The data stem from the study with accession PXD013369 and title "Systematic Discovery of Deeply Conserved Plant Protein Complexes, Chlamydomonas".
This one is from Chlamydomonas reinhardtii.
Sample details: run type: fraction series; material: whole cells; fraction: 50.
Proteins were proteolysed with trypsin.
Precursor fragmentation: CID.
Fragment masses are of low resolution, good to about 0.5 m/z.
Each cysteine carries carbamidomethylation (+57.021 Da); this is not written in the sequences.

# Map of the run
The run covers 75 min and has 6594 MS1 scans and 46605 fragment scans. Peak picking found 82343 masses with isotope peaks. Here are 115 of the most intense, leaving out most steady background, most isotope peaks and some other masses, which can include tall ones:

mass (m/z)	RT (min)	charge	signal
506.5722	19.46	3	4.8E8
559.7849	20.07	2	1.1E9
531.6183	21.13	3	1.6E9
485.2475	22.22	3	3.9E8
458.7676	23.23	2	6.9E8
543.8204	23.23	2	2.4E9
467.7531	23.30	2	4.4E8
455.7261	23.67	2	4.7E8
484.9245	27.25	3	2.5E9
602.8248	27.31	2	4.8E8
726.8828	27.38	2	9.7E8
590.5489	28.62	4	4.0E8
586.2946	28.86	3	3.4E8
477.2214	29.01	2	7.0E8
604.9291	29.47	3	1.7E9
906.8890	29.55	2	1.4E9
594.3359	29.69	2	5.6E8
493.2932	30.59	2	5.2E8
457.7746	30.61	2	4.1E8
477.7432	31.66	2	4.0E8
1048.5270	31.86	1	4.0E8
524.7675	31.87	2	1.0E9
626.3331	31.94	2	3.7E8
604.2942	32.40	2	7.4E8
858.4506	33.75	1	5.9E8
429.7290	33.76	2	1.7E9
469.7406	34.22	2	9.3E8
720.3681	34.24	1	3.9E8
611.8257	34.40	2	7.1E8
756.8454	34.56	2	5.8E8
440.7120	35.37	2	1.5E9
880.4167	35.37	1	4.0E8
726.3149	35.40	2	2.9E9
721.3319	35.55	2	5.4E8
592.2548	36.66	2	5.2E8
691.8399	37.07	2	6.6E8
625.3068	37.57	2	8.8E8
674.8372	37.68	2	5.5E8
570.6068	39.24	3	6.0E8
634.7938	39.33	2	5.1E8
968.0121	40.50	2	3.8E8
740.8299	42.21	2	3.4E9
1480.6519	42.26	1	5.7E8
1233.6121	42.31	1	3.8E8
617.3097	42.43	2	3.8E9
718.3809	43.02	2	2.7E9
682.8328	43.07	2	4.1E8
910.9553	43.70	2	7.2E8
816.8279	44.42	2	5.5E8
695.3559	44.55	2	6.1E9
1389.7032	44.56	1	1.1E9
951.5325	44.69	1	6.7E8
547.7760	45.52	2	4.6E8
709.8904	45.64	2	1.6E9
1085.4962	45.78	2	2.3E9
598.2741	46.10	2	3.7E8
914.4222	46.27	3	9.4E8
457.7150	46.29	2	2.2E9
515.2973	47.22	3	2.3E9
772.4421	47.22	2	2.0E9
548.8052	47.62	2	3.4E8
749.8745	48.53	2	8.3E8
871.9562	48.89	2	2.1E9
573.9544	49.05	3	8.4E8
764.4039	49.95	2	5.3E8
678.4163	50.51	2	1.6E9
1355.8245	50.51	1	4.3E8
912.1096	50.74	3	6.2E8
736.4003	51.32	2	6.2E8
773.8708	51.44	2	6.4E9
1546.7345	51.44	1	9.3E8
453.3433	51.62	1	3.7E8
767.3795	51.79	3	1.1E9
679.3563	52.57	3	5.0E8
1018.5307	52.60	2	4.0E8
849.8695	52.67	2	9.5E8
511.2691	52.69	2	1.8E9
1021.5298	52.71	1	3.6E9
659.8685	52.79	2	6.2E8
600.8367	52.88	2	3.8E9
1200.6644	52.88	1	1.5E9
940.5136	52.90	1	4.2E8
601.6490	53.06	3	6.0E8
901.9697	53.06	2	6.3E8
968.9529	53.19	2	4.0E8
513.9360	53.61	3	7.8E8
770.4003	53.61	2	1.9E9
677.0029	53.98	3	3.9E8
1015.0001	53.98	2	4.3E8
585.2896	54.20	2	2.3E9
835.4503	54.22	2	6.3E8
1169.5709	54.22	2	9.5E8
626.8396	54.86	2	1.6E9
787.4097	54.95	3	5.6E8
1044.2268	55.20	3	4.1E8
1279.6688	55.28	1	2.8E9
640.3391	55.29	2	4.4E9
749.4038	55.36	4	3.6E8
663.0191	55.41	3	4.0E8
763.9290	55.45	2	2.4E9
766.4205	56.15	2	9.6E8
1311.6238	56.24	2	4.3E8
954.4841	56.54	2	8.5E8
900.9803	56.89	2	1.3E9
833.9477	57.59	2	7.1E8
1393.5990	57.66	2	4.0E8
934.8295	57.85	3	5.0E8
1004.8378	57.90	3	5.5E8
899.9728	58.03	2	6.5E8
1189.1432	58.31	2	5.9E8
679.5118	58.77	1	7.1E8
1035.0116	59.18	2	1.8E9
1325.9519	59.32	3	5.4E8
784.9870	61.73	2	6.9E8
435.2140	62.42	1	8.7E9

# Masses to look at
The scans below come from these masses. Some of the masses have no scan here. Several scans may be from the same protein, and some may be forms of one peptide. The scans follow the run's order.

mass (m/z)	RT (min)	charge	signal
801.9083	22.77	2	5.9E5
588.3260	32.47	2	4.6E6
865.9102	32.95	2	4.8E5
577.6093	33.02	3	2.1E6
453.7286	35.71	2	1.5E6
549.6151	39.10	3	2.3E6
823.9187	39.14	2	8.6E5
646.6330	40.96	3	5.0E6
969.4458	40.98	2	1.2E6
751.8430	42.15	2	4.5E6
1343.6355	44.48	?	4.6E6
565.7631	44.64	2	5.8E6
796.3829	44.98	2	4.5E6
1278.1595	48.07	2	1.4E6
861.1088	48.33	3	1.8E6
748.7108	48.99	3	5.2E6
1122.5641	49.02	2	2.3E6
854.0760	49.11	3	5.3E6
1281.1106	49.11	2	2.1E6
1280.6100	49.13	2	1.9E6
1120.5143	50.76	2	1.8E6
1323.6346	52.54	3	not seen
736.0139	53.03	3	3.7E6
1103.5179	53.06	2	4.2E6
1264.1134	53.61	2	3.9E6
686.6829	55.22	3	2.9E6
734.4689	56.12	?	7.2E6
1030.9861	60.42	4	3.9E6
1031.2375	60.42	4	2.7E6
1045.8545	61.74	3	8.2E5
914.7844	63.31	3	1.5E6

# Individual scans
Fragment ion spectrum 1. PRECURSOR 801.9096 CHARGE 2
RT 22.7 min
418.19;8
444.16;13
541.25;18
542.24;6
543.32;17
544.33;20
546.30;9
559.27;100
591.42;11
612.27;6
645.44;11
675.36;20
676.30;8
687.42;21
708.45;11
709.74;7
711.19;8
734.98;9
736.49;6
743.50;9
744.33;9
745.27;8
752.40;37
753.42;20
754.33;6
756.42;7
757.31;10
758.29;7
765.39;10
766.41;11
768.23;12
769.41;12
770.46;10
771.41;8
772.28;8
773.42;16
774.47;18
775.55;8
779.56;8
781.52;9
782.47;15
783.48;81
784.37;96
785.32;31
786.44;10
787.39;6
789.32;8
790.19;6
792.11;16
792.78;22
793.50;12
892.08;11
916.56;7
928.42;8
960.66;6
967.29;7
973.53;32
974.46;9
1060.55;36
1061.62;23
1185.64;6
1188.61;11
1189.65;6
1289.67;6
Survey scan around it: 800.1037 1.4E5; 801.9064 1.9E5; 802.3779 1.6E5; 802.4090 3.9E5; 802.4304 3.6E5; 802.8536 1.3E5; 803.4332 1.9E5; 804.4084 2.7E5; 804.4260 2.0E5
Assignment: LAETQSGLQEQTAAR - 99%
Peak annotations: 418.19 [y(4)], 546.30 [y(5)], 675.36 [y(6)], 916.56 [y(8)], 973.53 [y(9)], 1060.55 [y(10)], 1188.61 [y(11)], 1289.67 [y(12)], 645.44 [y(12)++], 543.32 [b(5)], 687.42 [b(7)], 928.42 [b(9)], 1185.64 [b(11)], 736.49 [y(14)-H2O++], 612.27 [b(6)-H2O], 782.47 [b(8)-H2O], 783.48 [b(8)-NH3], 792.78 [prec-H2O++], 676.30 [y(6) iso1], 974.46 [y(9) iso1], 1061.62 [y(10) iso1], 1189.65 [y(11) iso1]

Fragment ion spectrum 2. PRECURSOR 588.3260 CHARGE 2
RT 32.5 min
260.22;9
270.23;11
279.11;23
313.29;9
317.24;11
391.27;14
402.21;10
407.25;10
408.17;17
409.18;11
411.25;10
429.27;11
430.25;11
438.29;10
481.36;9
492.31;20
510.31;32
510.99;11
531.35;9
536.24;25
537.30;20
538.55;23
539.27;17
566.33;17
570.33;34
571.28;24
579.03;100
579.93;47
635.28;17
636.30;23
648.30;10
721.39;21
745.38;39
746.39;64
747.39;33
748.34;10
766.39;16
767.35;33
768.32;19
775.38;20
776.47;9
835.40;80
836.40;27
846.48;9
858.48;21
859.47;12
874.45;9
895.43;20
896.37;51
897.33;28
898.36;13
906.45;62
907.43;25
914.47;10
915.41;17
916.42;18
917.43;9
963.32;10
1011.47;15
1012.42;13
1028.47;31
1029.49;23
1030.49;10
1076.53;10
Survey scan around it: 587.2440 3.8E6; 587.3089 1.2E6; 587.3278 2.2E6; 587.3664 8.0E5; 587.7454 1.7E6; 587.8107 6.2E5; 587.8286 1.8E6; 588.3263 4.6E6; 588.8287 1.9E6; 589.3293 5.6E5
Assignment: VGLANQTTMLK - 99%
Peak annotations: 260.22 [y(2)], 391.27 [y(3)], 492.31 [y(4)], 721.39 [y(6)], 835.40 [y(7)], 906.45 [y(8)], 510.31 [y(9)++], 1076.53 [y(10)], 270.23 [b(3)], 916.42 [b(9)], 438.29 [b(5)-NH3], 566.33 [b(6)-NH3], 767.35 [b(8)-H2O], 1011.47 [b(10)-H2O], 313.29 [a(4)], 579.03 [prec-H2O++], 768.32 [b(8)-H2O iso1], 836.40 [y(7) iso1], 907.43 [y(8) iso1], 917.43 [b(9) iso1]

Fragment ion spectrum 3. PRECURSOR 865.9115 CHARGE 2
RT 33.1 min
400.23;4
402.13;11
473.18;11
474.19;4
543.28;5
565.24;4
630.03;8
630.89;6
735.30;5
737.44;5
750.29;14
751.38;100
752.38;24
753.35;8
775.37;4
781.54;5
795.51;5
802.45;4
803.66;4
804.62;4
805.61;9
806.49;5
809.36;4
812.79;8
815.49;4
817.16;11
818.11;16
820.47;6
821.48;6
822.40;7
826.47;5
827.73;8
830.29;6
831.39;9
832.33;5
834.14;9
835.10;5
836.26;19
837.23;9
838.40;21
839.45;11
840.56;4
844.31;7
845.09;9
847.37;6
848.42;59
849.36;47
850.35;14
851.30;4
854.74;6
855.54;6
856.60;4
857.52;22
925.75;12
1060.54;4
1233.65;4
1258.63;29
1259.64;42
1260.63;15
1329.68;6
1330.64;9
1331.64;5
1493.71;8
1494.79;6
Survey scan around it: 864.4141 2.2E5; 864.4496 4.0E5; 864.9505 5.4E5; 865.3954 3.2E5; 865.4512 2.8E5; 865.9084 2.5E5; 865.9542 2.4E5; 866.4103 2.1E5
Assignment: THYAPPLTYNPEDGR - 90%
Peak annotations: 1258.63 [y(11)], 630.03 [y(11)++], 1329.68 [y(12)], 815.49 [y(14)++], 402.13 [b(3)], 473.18 [b(4)], 750.29 [b(13)++], 474.19 [b(4) iso1]

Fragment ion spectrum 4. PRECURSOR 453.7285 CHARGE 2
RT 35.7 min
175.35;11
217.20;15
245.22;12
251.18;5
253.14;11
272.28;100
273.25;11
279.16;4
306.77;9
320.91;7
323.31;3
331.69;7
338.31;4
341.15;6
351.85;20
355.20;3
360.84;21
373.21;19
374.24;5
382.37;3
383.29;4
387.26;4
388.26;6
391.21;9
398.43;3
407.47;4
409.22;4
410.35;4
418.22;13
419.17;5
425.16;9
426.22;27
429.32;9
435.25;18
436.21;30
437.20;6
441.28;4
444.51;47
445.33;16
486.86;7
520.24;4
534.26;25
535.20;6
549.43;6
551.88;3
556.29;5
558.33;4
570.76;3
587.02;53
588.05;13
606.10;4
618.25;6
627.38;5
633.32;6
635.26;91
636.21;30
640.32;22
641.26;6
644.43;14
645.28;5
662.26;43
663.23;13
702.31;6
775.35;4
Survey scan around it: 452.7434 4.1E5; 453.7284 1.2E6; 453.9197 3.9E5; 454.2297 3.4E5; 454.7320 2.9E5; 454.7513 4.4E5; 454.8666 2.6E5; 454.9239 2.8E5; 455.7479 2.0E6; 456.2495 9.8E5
Assignment: MLQFDPR - 99%
Peak annotations: 175.35 [y(1)], 272.28 [y(2)], 387.26 [y(3)], 534.26 [y(4)], 662.26 [y(5)], 775.35 [y(6)], 245.22 [b(2)], 373.21 [b(3)], 520.24 [b(4)], 635.26 [b(5)], 644.43 [y(5)-H2O], 355.20 [b(3)-H2O], 618.25 [b(5)-NH3], 217.20 [a(2)], 444.51 [prec-H2O++], 374.24 [b(3) iso1], 535.20 [y(4) iso1], 636.21 [b(5) iso1], 663.23 [y(5) iso1]

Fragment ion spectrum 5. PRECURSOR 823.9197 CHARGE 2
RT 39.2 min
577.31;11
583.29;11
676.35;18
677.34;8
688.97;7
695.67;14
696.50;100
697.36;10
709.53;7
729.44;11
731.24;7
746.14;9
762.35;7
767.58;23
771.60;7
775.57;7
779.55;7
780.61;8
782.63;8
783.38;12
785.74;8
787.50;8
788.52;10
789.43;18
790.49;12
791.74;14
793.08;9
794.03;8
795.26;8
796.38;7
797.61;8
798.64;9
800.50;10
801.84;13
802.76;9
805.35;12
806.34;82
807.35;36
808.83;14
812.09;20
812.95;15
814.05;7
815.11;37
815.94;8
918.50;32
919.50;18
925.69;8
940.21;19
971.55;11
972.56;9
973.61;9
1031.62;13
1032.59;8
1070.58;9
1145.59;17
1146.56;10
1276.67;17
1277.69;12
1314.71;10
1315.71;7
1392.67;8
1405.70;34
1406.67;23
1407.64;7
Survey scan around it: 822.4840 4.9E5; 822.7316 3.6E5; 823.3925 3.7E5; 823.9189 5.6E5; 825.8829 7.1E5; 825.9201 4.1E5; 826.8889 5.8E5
Assignment: LKEMNIEIVEDEGK - 99%
Peak annotations: 577.31 [y(5)], 676.35 [y(6)], 789.43 [y(7)], 918.50 [y(8)], 1031.62 [y(9)], 1145.59 [y(10)], 1276.67 [y(11)], 1405.70 [y(12)], 767.58 [y(13)++], 729.44 [b(6)], 971.55 [b(8)], 1070.58 [b(9)], 1314.71 [b(11)], 815.11 [prec-H2O++], 677.34 [y(6) iso1], 919.50 [y(8) iso1], 972.56 [b(8) iso1], 1032.59 [y(9) iso1], 1146.56 [y(10) iso1], 1277.69 [y(11) iso1], 1315.71 [b(11) iso1], 1406.67 [y(12) iso1]

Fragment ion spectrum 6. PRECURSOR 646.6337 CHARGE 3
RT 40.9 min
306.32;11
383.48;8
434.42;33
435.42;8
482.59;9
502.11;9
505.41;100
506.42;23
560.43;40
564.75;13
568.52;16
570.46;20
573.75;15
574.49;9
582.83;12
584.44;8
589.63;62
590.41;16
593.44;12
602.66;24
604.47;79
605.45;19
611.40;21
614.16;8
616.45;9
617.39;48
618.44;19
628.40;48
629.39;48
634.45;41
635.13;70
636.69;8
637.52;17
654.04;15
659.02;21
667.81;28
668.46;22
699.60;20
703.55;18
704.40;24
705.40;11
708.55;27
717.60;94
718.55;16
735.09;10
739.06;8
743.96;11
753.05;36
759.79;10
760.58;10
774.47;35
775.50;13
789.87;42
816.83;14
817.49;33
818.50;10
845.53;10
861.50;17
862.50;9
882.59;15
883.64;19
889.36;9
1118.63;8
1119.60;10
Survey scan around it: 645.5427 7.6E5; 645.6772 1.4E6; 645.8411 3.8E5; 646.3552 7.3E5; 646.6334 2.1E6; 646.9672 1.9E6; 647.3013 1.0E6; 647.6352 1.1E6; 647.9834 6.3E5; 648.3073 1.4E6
Assignment: MDEHGVGYSTSGLVAQMR - 99%
Peak annotations: 306.32 [y(2)], 434.42 [y(3)], 505.41 [y(4)], 604.47 [y(5)], 717.60 [y(6)], 774.47 [y(7)], 570.46 [b(5)], 582.83 [b(11)++], 611.40 [b(12)++], 753.05 [b(15)++], 882.59 [b(17)++], 659.02 [b(13)-H2O++], 743.96 [b(15)-H2O++], 861.50 [a(8) or y(8)], 435.42 [y(3) iso1], 506.42 [y(4) iso1], 605.45 [y(5) iso1], 718.55 [y(6) iso1], 775.50 [y(7) iso1]

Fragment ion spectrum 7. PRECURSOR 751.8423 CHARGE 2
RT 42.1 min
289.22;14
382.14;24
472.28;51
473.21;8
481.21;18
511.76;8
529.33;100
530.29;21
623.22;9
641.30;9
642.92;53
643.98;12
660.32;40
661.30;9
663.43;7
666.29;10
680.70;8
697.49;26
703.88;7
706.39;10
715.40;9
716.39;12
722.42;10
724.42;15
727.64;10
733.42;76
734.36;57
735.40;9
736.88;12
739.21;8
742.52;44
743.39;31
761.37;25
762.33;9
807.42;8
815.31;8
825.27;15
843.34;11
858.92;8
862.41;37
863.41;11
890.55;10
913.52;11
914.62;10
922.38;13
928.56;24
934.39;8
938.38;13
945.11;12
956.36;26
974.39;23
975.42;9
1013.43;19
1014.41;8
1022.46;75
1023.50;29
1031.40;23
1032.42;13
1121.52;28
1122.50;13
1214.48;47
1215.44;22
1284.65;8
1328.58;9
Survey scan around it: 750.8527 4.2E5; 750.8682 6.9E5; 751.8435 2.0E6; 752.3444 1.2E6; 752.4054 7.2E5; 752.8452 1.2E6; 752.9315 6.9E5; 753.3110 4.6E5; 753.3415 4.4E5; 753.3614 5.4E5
Assignment: SMYVCTTMGPSLR - 99%
Peak annotations: 472.28 [y(4)], 529.33 [y(5)], 660.32 [y(6)], 761.37 [y(7)], 862.41 [y(8)], 1022.46 [y(9)], 511.76 [y(9)++], 1121.52 [y(10)], 1284.65 [y(11)], 642.92 [y(11)++], 382.14 [b(3)], 481.21 [b(4)], 641.30 [b(5)], 843.34 [b(7)], 974.39 [b(8)], 1031.40 [b(9)], 1328.58 [b(12)], 623.22 [b(5)-H2O], 825.27 [b(7)-H2O], 956.36 [b(8)-H2O], 1013.43 [b(9)-H2O], 815.31 [a(7)], 742.52 [prec-H2O++], 473.21 [y(4) iso1], 530.29 [y(5) iso1], 661.30 [y(6) iso1], 762.33 [y(7) iso1], 863.41 [y(8) iso1], 975.42 [b(8) iso1], 1023.50 [y(9) iso1], 1032.42 [b(9) iso1], 1122.50 [y(10) iso1]

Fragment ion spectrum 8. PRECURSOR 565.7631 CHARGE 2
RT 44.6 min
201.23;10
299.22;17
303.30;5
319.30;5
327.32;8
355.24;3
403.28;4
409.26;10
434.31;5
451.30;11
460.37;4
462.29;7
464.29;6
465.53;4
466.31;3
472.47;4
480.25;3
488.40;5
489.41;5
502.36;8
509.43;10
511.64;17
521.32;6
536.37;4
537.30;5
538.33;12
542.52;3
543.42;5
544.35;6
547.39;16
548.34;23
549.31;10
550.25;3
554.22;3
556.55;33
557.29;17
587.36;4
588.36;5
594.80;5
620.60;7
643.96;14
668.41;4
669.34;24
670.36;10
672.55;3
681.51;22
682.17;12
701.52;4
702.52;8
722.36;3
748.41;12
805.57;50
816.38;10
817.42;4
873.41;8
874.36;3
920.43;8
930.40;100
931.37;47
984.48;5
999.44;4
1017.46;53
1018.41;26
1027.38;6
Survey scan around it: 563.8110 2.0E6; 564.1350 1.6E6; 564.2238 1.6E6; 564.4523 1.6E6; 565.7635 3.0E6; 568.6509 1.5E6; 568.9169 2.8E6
Assignment: ISGGFMEFDK - 99%
Peak annotations: 409.26 [y(3)], 538.33 [y(4)], 669.34 [y(5)], 816.38 [y(6)], 873.41 [y(7)], 930.40 [y(8)], 1017.46 [y(9)], 509.43 [y(9)++], 201.23 [b(2)], 462.29 [b(5)], 722.36 [b(7)], 984.48 [b(9)], 521.32 [y(4)-NH3], 999.44 [y(9)-H2O], 434.31 [a(5)], 556.55 [prec-H2O++], 670.36 [y(5) iso1], 817.42 [y(6) iso1], 874.36 [y(7) iso1], 931.37 [y(8) iso1], 1018.41 [y(9) iso1]

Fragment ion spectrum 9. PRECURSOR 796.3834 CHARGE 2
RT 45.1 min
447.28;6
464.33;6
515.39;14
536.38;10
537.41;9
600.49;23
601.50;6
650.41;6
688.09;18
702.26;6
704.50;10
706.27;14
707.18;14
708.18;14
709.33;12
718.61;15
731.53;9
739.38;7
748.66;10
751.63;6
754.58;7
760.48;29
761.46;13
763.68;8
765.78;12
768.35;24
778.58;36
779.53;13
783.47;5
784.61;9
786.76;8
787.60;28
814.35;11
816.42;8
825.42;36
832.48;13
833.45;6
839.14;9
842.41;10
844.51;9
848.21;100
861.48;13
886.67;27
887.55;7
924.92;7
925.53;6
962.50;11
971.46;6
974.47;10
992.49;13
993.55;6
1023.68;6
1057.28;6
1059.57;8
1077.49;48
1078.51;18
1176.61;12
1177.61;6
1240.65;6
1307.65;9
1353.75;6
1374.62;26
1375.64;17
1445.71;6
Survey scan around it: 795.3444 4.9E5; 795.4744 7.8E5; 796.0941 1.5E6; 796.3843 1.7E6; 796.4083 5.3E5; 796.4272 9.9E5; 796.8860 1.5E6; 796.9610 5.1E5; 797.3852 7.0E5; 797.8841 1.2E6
Assignment: GVQMVDTTCPWVAK - 99%
Peak annotations: 600.49 [y(5)], 760.48 [y(6)], 861.48 [y(7)], 962.50 [y(8)], 1077.49 [y(9)], 1176.61 [y(10)], 1307.65 [y(11)], 718.61 [y(12)++], 515.39 [b(5)], 731.53 [b(7)], 832.48 [b(8)], 992.49 [b(9)], 1374.62 [b(12)], 1445.71 [b(13)], 844.51 [y(7)-NH3], 1059.57 [y(9)-H2O], 814.35 [b(8)-H2O], 974.47 [b(9)-H2O], 787.60 [prec-H2O++], 601.50 [y(5) iso1], 761.46 [y(6) iso1], 833.45 [b(8) iso1], 993.55 [b(9) iso1], 1078.51 [y(9) iso1], 1177.61 [y(10) iso1], 1375.64 [b(12) iso1]

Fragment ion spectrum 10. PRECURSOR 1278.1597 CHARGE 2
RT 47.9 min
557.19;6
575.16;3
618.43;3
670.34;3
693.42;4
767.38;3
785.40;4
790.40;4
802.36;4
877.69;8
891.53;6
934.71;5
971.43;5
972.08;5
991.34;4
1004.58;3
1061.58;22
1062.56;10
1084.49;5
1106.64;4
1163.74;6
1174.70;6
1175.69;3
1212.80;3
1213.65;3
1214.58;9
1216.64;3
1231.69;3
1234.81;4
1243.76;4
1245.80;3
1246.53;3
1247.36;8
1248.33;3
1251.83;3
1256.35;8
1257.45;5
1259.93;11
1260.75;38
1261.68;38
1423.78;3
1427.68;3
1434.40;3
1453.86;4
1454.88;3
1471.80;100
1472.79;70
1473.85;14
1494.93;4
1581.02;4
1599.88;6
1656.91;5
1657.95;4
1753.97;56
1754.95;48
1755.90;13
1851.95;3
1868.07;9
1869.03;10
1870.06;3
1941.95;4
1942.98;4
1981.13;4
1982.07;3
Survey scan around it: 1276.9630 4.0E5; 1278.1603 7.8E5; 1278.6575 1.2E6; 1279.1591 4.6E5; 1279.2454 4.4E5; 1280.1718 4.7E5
Assignment: ETTGWLNPGKPVTIGITSGASTPDR - 99%
Peak annotations: 790.40 [y(8)], 891.53 [y(9)], 1004.58 [y(10)], 1061.58 [y(11)], 1174.70 [y(12)], 1471.80 [y(15)], 1599.88 [y(16)], 1656.91 [y(17)], 1753.97 [y(18)], 877.69 [y(18)++], 1868.07 [y(19)], 934.71 [y(19)++], 802.36 [b(7)], 1084.49 [b(10)], 1494.93 [b(14)], 1453.86 [y(15)-H2O], 670.34 [b(6)-H2O], 785.40 [b(7)-NH3], 1062.56 [y(11) iso1], 1175.69 [y(12) iso1], 1472.79 [y(15) iso1], 1657.95 [y(17) iso1], 1754.95 [y(18) iso1], 1869.03 [y(19) iso1]

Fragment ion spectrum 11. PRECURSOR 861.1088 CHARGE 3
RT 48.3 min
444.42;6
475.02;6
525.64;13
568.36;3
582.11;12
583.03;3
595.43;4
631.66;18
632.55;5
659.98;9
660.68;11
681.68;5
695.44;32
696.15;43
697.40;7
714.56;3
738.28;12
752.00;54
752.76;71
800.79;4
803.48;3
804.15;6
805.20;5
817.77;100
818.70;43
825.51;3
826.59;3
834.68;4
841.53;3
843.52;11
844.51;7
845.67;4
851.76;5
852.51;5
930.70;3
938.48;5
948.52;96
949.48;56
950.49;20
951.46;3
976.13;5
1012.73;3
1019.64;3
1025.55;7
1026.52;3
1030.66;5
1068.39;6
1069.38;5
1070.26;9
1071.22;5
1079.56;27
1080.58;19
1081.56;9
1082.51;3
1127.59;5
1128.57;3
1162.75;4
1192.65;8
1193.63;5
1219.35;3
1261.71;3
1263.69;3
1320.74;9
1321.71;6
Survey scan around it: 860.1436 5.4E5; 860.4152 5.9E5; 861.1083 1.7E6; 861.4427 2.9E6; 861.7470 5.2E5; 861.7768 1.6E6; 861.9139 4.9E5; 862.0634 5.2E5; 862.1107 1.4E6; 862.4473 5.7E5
Assignment: LVAYHEAGHALVGALMPEYDPVTK - 99%
Peak annotations: 444.42 [y(4)], 948.52 [y(8)], 1079.56 [y(9)], 1192.65 [y(10)], 1263.69 [y(11)], 1320.74 [y(12)], 841.53 [b(8)], 525.64 [b(10)++], 1162.75 [b(11)], 582.11 [b(11)++], 1261.71 [b(12)], 631.66 [b(12)++], 659.98 [b(13)++], 695.44 [b(14)++], 752.00 [b(15)++], 817.77 [b(16)++], 949.48 [y(8) iso1], 1080.58 [y(9) iso1], 1193.63 [y(10) iso1], 1321.71 [y(12) iso1]

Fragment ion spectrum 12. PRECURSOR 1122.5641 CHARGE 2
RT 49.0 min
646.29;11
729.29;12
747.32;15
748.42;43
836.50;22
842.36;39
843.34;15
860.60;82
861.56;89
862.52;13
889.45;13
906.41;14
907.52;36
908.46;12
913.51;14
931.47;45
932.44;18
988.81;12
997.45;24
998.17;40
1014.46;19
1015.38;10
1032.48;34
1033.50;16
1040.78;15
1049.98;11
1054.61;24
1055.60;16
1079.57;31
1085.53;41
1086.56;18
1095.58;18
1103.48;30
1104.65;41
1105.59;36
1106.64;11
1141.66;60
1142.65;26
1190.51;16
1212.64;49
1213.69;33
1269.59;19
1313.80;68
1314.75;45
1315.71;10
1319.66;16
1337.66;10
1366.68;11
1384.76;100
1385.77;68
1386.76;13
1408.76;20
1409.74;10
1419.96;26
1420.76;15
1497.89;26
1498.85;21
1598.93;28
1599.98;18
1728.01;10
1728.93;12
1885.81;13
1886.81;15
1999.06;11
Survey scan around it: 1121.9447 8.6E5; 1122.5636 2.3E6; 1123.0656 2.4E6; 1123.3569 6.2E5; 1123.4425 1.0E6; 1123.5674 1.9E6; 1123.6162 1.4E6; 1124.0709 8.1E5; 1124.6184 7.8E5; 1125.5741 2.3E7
Assignment: YSHEETIATASFASNYIIVK - 99%
Peak annotations: 836.50 [y(7)], 907.52 [y(8)], 1054.61 [y(9)], 1141.66 [y(10)], 1212.64 [y(11)], 1313.80 [y(12)], 1384.76 [y(13)], 1497.89 [y(14)], 1598.93 [y(15)], 1728.01 [y(16)], 646.29 [b(5)], 747.32 [b(6)], 860.60 [b(7)], 931.47 [b(8)], 1032.48 [b(9)], 1103.48 [b(10)], 1190.51 [b(11)], 1337.66 [b(12)], 1408.76 [b(13)], 748.42 [b(14)++], 1885.81 [b(17)], 1999.06 [b(18)], 1366.68 [y(13)-H2O], 729.29 [b(6)-H2O], 842.36 [b(7)-H2O], 913.51 [b(8)-H2O], 1014.46 [b(9)-H2O], 1085.53 [b(10)-H2O], 1319.66 [b(12)-H2O], 843.34 [b(7)-H2O iso1], 908.46 [y(8) iso1], 932.44 [b(8) iso1], 1015.38 [b(9)-H2O iso1], 1033.50 [b(9) iso1], 1055.60 [y(9) iso1], 1086.56 [b(10)-H2O iso1], 1142.65 [y(10) iso1], 1213.69 [y(11) iso1], 1314.75 [y(12) iso1], 1385.77 [y(13) iso1], 1409.74 [b(13) iso1], 1498.85 [y(14) iso1], 1599.98 [y(15) iso1], 1728.93 [y(16) iso1], 1886.81 [b(17) iso1]

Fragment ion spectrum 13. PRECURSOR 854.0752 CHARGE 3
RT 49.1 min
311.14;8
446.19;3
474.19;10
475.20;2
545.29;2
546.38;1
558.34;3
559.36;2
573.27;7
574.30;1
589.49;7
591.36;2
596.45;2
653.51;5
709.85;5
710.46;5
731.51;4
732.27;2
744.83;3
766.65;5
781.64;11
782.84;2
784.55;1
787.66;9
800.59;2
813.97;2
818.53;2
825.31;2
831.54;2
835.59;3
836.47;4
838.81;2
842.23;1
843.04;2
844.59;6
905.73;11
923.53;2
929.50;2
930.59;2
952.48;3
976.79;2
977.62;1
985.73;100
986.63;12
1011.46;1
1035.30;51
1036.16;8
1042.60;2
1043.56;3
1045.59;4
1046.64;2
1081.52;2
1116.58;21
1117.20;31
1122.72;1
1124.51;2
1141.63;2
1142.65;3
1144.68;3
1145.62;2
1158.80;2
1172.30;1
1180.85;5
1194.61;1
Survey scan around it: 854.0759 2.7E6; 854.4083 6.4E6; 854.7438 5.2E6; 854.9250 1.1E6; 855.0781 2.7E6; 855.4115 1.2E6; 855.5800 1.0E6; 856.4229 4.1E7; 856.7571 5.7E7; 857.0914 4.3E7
Assignment: EAQYVCDYILQGGNREEFLQK - 99%
Peak annotations: 589.49 [y(10)++], 653.51 [y(11)++], 709.85 [y(12)++], 766.65 [y(13)++], 905.73 [y(15)++], 985.73 [y(16)++], 1035.30 [y(17)++], 1116.58 [y(18)++], 1180.85 [y(19)++], 787.66 [y(19)+++], 591.36 [b(5)], 1142.65 [b(9)], 1045.59 [y(8)-H2O], 781.64 [y(19)-H2O+++], 311.14 [b(3)-H2O], 474.19 [b(4)-H2O], 573.27 [b(5)-H2O], 475.20 [b(4)-H2O iso1], 574.30 [b(5)-H2O iso1], 1046.64 [y(8)-H2O iso1]

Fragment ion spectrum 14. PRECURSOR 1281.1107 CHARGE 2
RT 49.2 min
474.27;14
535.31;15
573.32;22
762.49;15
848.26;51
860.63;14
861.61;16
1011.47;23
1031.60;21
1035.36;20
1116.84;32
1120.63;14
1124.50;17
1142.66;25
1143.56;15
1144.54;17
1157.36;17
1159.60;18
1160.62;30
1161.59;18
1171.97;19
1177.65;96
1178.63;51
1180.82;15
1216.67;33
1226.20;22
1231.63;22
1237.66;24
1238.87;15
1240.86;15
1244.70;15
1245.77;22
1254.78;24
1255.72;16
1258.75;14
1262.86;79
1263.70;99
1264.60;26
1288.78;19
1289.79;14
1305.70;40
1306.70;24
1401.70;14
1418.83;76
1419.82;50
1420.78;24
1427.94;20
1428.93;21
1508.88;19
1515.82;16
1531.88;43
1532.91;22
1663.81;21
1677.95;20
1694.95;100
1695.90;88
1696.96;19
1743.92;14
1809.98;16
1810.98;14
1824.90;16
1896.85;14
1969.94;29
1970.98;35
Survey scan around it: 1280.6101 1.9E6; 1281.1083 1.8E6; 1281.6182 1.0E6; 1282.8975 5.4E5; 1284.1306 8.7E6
Assignment: EAQYVCDYILQGGNREEFLQK at M+1 - 98%
Peak annotations: 535.31 [y(4)], 1120.63 [y(9)], 1177.65 [y(10)], 1305.70 [y(11)], 1418.83 [y(12)], 1531.88 [y(13)], 1694.95 [y(14)], 848.26 [y(14)++], 1809.98 [y(15)], 1969.94 [y(16)], 1035.36 [y(17)++], 1116.84 [y(18)++], 1180.82 [y(19)++], 1142.66 [b(9)], 1896.85 [b(16)], 1159.60 [y(10)-H2O], 1160.62 [y(10)-NH3], 1677.95 [y(14)-NH3], 474.27 [b(4)-H2O], 573.32 [b(5)-H2O], 1011.47 [b(8)-H2O], 1124.50 [b(9)-H2O], 1237.66 [b(10)-H2O], 1143.56 [b(9) iso1], 1161.59 [y(10)-NH3 iso1], 1178.63 [y(10) iso1], 1306.70 [y(11) iso1], 1419.82 [y(12) iso1], 1532.91 [y(13) iso1], 1695.90 [y(14) iso1], 1810.98 [y(15) iso1], 1970.98 [y(16) iso1]

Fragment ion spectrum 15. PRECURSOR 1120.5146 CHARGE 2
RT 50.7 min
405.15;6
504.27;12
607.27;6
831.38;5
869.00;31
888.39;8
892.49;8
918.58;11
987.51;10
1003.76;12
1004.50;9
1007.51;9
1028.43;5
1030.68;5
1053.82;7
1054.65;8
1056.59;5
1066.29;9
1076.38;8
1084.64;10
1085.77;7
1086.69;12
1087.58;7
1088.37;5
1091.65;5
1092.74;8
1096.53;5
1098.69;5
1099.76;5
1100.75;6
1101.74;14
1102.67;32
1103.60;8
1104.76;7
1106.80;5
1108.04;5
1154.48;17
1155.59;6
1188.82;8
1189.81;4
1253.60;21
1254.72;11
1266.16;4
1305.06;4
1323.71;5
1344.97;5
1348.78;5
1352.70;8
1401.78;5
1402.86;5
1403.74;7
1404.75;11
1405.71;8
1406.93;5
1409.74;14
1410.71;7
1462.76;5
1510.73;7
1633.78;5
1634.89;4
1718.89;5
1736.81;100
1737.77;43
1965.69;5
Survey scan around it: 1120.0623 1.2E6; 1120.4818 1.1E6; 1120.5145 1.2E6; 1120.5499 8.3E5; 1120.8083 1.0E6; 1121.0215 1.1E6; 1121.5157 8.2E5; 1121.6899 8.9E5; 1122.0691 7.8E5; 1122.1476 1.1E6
Assignment: FQEVPETGVVFDDVAGCDGAK - 99%
Peak annotations: 607.27 [y(6)], 892.49 [y(9)], 1007.51 [y(10)], 1154.48 [y(11)], 1253.60 [y(12)], 1352.70 [y(13)], 1409.74 [y(14)], 1510.73 [y(15)], 1736.81 [y(17)], 869.00 [y(17)++], 918.58 [y(18)++], 405.15 [b(3)], 504.27 [b(4)], 831.38 [b(7)], 888.39 [b(8)], 987.51 [b(9)], 1086.69 [b(10)], 1348.78 [b(12)], 1633.78 [b(15)], 1718.89 [y(17)-H2O], 1087.58 [b(10) iso1], 1155.59 [y(11) iso1], 1254.72 [y(12) iso1], 1410.71 [y(14) iso1], 1634.89 [b(15) iso1], 1737.77 [y(17) iso1]

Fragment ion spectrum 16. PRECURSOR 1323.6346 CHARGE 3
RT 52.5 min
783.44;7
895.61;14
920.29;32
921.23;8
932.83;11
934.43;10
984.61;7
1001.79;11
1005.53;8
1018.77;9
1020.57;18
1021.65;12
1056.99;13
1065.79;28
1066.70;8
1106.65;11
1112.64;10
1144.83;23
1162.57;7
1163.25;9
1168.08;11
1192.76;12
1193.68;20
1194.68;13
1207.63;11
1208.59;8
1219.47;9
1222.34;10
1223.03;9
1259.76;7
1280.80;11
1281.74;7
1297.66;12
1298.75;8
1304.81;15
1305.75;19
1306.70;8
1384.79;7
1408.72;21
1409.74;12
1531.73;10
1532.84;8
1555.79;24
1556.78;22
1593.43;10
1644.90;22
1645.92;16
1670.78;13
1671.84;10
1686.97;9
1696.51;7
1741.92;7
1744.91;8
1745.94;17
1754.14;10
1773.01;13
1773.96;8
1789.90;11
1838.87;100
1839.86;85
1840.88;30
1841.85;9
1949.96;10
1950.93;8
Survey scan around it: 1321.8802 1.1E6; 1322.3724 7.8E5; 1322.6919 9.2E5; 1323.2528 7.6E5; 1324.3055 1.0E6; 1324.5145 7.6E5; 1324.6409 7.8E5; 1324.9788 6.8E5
Assignment: KLGQVAWSNQGGASFLGASAAQPADFSQSTADEIDSEVK at M+1 - 65%; or KLGQVAWSNQGGASFLGASAAQ[+0.9840]PADFSQSTADEIDSEVK - 10%; or KLGQVAWSNQGGASFLGASAAQPADFSQ[+0.9840]STADEIDSEVK - 10%; or none of these - 15%
Peak annotations (first sequence): 934.43 [y(8)], 1005.53 [y(9)], 1106.65 [y(10)], 1193.68 [y(11)], 1408.72 [y(13)], 1555.79 [y(14)], 1670.78 [y(15)], 1741.92 [y(16)], 1838.87 [y(17)], 920.29 [y(17)++], 1162.57 [y(23)++], 1219.47 [y(24)++], 1593.43 [y(32)++], 783.44 [b(7)], 984.61 [b(9)], 1112.64 [b(10)], 1297.66 [b(13)], 1384.79 [b(14)], 1531.73 [b(15)], 1644.90 [b(16)], 1773.01 [b(18)], 1001.79 [b(21)++], 1065.79 [b(22)++], 1280.80 [b(26)++], 1696.51 [b(34)++], 1754.14 [b(35)++], 1949.96 [y(18)-NH3], 1194.68 [y(11) iso1], 1298.75 [b(13) iso1], 1409.74 [y(13) iso1], 1532.84 [b(15) iso1], 1556.78 [y(14) iso1], 1645.92 [b(16) iso1], 1671.84 [y(15) iso1], 1773.96 [b(18) iso1], 1839.86 [y(17) iso1], 1950.93 [y(18)-NH3 iso1]

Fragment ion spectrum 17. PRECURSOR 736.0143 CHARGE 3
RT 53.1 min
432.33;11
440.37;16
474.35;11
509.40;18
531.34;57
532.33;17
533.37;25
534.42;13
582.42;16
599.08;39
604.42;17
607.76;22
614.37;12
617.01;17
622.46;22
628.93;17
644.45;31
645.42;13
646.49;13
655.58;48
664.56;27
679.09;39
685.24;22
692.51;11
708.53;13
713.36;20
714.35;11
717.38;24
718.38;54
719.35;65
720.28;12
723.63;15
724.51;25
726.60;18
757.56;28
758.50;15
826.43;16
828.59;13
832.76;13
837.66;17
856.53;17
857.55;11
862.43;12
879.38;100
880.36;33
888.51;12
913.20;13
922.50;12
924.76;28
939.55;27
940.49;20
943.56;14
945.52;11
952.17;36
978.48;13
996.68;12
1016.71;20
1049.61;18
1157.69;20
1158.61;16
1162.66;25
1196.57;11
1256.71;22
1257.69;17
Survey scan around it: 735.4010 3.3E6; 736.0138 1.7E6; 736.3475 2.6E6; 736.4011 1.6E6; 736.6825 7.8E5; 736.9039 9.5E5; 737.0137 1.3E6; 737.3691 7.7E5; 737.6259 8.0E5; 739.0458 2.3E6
Assignment: LNDHFLLMETICDATQER - 90%
Peak annotations: 432.33 [y(3)], 533.37 [y(4)], 604.42 [y(5)], 719.35 [y(6)], 879.38 [y(7)], 440.37 [y(7)++], 607.76 [b(10)++], 664.56 [b(11)++], 837.66 [b(14)++], 952.17 [b(16)++], 1016.71 [b(17)++], 599.08 [b(10)-H2O++], 655.58 [b(11)-H2O++], 720.28 [y(6) iso1], 880.36 [y(7) iso1]

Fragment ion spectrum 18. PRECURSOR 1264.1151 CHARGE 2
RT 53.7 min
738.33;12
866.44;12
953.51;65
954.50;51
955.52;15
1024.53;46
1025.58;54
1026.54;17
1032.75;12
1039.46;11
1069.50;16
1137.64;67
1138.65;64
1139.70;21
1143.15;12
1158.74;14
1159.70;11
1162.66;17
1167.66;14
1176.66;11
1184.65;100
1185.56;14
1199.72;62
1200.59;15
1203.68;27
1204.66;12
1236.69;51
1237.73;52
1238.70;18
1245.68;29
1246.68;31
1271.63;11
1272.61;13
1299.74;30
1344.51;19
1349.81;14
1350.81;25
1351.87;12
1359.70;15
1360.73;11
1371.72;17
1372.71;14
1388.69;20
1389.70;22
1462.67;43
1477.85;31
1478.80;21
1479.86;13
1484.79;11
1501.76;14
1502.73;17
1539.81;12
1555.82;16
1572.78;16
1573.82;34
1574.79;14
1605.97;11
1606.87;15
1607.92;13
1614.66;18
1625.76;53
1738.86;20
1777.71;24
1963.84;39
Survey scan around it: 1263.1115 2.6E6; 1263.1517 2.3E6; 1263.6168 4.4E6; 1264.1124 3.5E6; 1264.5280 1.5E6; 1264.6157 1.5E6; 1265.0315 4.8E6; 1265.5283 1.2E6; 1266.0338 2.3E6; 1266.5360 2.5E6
Assignment: ENIDGDEFQQIVLASQAQQYTK at M+2 - 90%
Peak annotations: 738.33 [y(6)], 866.44 [y(7)], 953.51 [y(8)], 1024.53 [y(9)], 1137.64 [y(10)], 1236.69 [y(11)], 1349.81 [y(12)], 1477.85 [y(13)], 1605.97 [y(14)], 1176.66 [b(10)], 1388.69 [b(12)], 1501.76 [b(13)], 1572.78 [b(14)], 1271.63 [b(11)-H2O], 1272.61 [b(11)-NH3], 1371.72 [b(12)-NH3], 1484.79 [b(13)-NH3], 1555.82 [b(14)-NH3], 1372.71 [b(12)-NH3 iso1], 1389.70 [b(12) iso1], 1478.80 [y(13) iso1]

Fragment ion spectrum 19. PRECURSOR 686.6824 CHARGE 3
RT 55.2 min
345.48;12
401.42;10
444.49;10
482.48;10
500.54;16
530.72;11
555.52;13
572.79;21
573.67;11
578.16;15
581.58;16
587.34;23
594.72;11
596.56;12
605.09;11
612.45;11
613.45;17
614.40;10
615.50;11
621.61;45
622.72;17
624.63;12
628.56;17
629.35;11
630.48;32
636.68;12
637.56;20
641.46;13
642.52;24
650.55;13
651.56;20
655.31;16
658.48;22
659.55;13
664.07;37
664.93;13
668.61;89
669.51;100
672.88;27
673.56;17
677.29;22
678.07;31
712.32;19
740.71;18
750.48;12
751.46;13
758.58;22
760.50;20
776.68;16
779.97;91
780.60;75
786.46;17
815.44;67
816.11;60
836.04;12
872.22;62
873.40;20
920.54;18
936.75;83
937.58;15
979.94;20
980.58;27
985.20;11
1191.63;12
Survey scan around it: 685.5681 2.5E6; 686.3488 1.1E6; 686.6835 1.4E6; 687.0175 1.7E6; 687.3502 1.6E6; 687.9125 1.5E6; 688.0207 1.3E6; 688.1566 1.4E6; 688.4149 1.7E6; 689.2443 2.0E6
Assignment: not identified

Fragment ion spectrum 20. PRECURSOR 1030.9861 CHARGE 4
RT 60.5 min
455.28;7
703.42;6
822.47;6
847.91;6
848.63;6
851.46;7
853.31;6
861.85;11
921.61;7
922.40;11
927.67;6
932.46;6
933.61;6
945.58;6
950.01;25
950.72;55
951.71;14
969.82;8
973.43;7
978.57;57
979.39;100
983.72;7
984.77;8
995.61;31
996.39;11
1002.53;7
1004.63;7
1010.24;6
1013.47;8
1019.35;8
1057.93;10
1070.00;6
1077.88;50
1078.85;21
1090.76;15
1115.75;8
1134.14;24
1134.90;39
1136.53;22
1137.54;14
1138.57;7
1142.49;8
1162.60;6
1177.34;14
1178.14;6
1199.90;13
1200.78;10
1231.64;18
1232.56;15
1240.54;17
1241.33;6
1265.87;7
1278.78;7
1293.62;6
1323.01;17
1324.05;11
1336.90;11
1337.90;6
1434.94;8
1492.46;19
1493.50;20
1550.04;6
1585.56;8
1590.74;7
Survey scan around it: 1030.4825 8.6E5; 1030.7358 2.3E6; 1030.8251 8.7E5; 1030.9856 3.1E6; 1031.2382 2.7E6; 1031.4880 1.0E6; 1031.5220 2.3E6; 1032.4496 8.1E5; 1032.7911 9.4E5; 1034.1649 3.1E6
Assignment: QDALYEMVADPEIDMMIVVGGFNSSNTSHLQEIAEHK at M+2 - 90%
Peak annotations: 1493.50 [y(13)], 847.91 [y(15)++], 921.61 [y(16)++], 950.01 [y(17)++], 978.57 [y(18)++], 1077.88 [y(20)++], 1199.90 [y(22)++], 1323.01 [y(24)++], 1492.46 [y(27)++], 995.61 [y(27)+++], 851.46 [b(7)], 1136.53 [b(10)], 1590.74 [b(14)], 932.46 [b(8)-H2O], 922.40 [a(8)], 1134.14 [y(21)++ or y(31)+++], 1137.54 [b(10) iso1]

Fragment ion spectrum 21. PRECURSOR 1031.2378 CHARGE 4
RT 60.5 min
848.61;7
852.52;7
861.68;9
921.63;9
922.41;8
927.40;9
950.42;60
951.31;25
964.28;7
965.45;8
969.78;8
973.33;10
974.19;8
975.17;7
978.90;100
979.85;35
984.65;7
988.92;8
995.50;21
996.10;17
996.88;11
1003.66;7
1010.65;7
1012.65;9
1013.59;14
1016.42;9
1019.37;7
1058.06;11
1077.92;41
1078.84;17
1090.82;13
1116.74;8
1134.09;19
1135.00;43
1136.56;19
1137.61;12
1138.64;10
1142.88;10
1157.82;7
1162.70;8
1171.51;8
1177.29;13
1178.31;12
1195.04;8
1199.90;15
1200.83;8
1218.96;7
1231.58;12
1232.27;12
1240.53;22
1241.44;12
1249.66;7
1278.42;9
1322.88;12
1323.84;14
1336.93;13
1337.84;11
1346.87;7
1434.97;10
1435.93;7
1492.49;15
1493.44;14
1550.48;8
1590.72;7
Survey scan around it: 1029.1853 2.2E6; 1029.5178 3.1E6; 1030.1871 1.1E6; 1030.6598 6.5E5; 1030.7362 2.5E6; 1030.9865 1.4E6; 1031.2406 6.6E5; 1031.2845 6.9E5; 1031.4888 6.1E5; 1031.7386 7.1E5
Assignment: QDALYEMVADPEIDMMIVVGGFNSSNTSHLQEIAEHK at M+3 - 75%; or none of these - 25%
Peak annotations: 921.63 [y(16)++], 978.90 [y(18)++], 1077.92 [y(20)++], 1199.90 [y(22)++], 1322.88 [y(24)++], 1492.49 [y(27)++], 1231.58 [y(33)+++], 950.42 [b(8)], 1136.56 [b(10)], 1590.72 [b(14)], 1134.09 [y(21)++ or y(31)+++], 951.31 [b(8) iso1], 1137.61 [b(10) iso1]

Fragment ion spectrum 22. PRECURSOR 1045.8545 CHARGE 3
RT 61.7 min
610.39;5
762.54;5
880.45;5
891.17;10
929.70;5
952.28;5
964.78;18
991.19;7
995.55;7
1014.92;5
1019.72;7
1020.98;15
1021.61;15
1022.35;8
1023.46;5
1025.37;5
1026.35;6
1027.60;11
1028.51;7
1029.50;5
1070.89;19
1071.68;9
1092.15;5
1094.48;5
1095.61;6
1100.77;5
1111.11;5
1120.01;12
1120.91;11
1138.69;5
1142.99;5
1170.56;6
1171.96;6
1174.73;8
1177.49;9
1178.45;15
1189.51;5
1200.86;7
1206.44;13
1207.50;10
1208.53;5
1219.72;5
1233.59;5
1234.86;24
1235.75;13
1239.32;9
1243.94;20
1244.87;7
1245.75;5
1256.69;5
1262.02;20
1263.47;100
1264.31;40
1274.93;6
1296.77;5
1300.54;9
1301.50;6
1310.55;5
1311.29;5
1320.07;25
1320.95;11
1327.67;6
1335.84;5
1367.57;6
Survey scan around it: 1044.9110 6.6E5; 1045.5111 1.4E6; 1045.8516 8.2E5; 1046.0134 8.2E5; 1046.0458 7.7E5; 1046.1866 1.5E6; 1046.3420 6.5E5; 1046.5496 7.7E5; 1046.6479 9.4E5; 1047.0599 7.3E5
Assignment: DYSMIGGGDVVIFPAFGATVQELTDFKEK at M+1 - 90%
Peak annotations: 880.45 [y(7)], 891.17 [y(16)++], 964.78 [y(17)++], 1020.98 [y(18)++], 1070.89 [y(19)++], 1120.01 [y(20)++], 1177.49 [y(21)++], 1206.44 [y(22)++], 1234.86 [y(23)++], 1263.47 [y(24)++], 1320.07 [y(25)++], 610.39 [b(5)], 995.55 [b(10)], 1094.48 [b(11)], 1189.51 [b(12)-H2O]

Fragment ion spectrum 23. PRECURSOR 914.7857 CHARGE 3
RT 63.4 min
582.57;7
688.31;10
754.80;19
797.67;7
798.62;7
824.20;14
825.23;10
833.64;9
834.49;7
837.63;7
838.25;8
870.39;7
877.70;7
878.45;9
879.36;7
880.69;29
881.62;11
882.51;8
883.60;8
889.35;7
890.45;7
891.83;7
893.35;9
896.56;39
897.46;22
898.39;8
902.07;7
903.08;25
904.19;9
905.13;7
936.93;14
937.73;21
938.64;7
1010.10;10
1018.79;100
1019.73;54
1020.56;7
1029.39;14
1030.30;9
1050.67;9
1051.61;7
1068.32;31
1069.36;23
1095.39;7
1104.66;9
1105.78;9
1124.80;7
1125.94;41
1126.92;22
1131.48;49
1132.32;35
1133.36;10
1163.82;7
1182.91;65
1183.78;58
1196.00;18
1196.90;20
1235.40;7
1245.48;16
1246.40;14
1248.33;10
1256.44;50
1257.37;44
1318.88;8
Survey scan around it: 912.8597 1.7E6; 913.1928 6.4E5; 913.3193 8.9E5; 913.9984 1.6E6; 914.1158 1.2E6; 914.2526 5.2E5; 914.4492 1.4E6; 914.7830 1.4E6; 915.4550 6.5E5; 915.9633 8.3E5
Assignment: DNFNDVYIIYELMDTDLHQIIR at M+2 - 80%; or none of these - 20%
Peak annotations: 824.20 [y(13)++], 880.69 [y(14)++], 936.93 [y(15)++], 1018.79 [y(16)++], 1068.32 [y(17)++], 1125.94 [y(18)++], 1182.91 [y(19)++], 1256.44 [y(20)++], 688.31 [b(6)-NH3]

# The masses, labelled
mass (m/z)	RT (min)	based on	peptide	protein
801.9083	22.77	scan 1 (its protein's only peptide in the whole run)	LAETQSGLQEQTAAR	Kinesin motor domain-containing protein (A0A2K3DWL0) (rests on one peptide)
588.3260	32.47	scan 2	VGLANQTTMLK	4-hydroxy-3-methylbut-2-enyl diphosphate reductase (A8JEV9)
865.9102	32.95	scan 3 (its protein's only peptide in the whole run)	THYAPPLTYNPEDGR	DUF1499 domain-containing protein (A8JC47) (rests on one peptide)
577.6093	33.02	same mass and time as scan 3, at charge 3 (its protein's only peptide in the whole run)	THYAPPLTYNPEDGR	DUF1499 domain-containing protein (A8JC47) (rests on one peptide)
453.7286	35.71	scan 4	MLQFDPR	Mitogen-activated protein kinase (A8IKD6)
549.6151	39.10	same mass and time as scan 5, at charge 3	LKEMNIEIVEDEGK	4-hydroxy-3-methylbut-2-enyl diphosphate reductase (A8JEV9)
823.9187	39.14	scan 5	LKEMNIEIVEDEGK	4-hydroxy-3-methylbut-2-enyl diphosphate reductase (A8JEV9)
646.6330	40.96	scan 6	MDEHGVGYSTSGLVAQMR	4-hydroxy-3-methylbut-2-enyl diphosphate reductase (A8JEV9)
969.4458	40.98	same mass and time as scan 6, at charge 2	MDEHGVGYSTSGLVAQMR	4-hydroxy-3-methylbut-2-enyl diphosphate reductase (A8JEV9)
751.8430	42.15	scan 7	SMYVCTTMGPSLR	Ribosomal protein (A8I8Z4)
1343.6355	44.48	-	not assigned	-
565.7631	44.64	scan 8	ISGGFMEFDK	Ribosomal protein (A8I8Z4)
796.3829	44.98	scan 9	GVQMVDTTCPWVAK	4-hydroxy-3-methylbut-2-enyl diphosphate reductase (A8JEV9)
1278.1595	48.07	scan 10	ETTGWLNPGKPVTIGITSGASTPDR	4-hydroxy-3-methylbut-2-enyl diphosphate reductase (A8JEV9)
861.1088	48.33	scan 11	LVAYHEAGHALVGALMPEYDPVTK	AAA+ ATPase domain-containing protein (A8IL08)
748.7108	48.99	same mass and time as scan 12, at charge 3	YSHEETIATASFASNYIIVK	4-hydroxy-3-methylbut-2-enyl diphosphate reductase (A8JEV9)
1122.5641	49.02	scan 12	YSHEETIATASFASNYIIVK	4-hydroxy-3-methylbut-2-enyl diphosphate reductase (A8JEV9)
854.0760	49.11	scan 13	EAQYVCDYILQGGNREEFLQK	4-hydroxy-3-methylbut-2-enyl diphosphate reductase (A8JEV9)
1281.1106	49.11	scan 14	EAQYVCDYILQGGNREEFLQK at M+1	4-hydroxy-3-methylbut-2-enyl diphosphate reductase (A8JEV9)
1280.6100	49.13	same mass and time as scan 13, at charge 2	EAQYVCDYILQGGNREEFLQK	4-hydroxy-3-methylbut-2-enyl diphosphate reductase (A8JEV9)
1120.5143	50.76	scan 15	FQEVPETGVVFDDVAGCDGAK	AAA+ ATPase domain-containing protein (A8IL08)
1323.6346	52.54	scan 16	KLGQVAWSNQGGASFLGASAAQPADFSQSTADEIDSEVK at M+1 (modification uncertain)	AAA+ ATPase domain-containing protein (A8IL08)
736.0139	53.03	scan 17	LNDHFLLMETICDATQER	4-hydroxy-3-methylbut-2-enyl diphosphate reductase (A8JEV9)
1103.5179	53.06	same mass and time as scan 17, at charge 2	LNDHFLLMETICDATQER	4-hydroxy-3-methylbut-2-enyl diphosphate reductase (A8JEV9)
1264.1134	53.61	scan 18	ENIDGDEFQQIVLASQAQQYTK at M+2	AAA+ ATPase domain-containing protein (A8IL08)
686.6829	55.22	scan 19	not assigned	-
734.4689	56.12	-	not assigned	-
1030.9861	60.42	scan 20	QDALYEMVADPEIDMMIVVGGFNSSNTSHLQEIAEHK at M+2	4-hydroxy-3-methylbut-2-enyl diphosphate reductase (A8JEV9)
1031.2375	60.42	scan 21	QDALYEMVADPEIDMMIVVGGFNSSNTSHLQEIAEHK at M+3 (uncertain)	4-hydroxy-3-methylbut-2-enyl diphosphate reductase (A8JEV9), if the peptide is right
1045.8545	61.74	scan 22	DYSMIGGGDVVIFPAFGATVQELTDFKEK at M+1	4-hydroxy-3-methylbut-2-enyl diphosphate reductase (A8JEV9)
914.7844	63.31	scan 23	DNFNDVYIIYELMDTDLHQIIR at M+2 (uncertain)	Mitogen-activated protein kinase (A8IKD6), if the peptide is right

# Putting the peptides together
- Scans 2, 5, 6, 9, 10, 12, 13, 14, 17, 20 and 22: 10 peptides of 4-hydroxy-3-methylbut-2-enyl diphosphate reductase (CHLRE_08g372950v5, A8JEV9). These scans cover residues 71-88, 148-161, 164-206, 227-246, 250-270, 288-298, 321-375 and 406-430 of its 465 residues. Scan 21 may belong here too.
- Scans 7 and 8: 2 peptides of Ribosomal protein (CHLRE_02g088900v5, A8I8Z4). These scans cover residues 164-173 and 271-283 of its 297 residues.
- Scans 11, 15, 16 and 18: 4 peptides of AAA+ ATPase domain-containing protein (CHLRE_12g485800v5, A8IL08). These scans cover residues 249-269, 518-541, 623-661 and 693-714 of its 727 residues.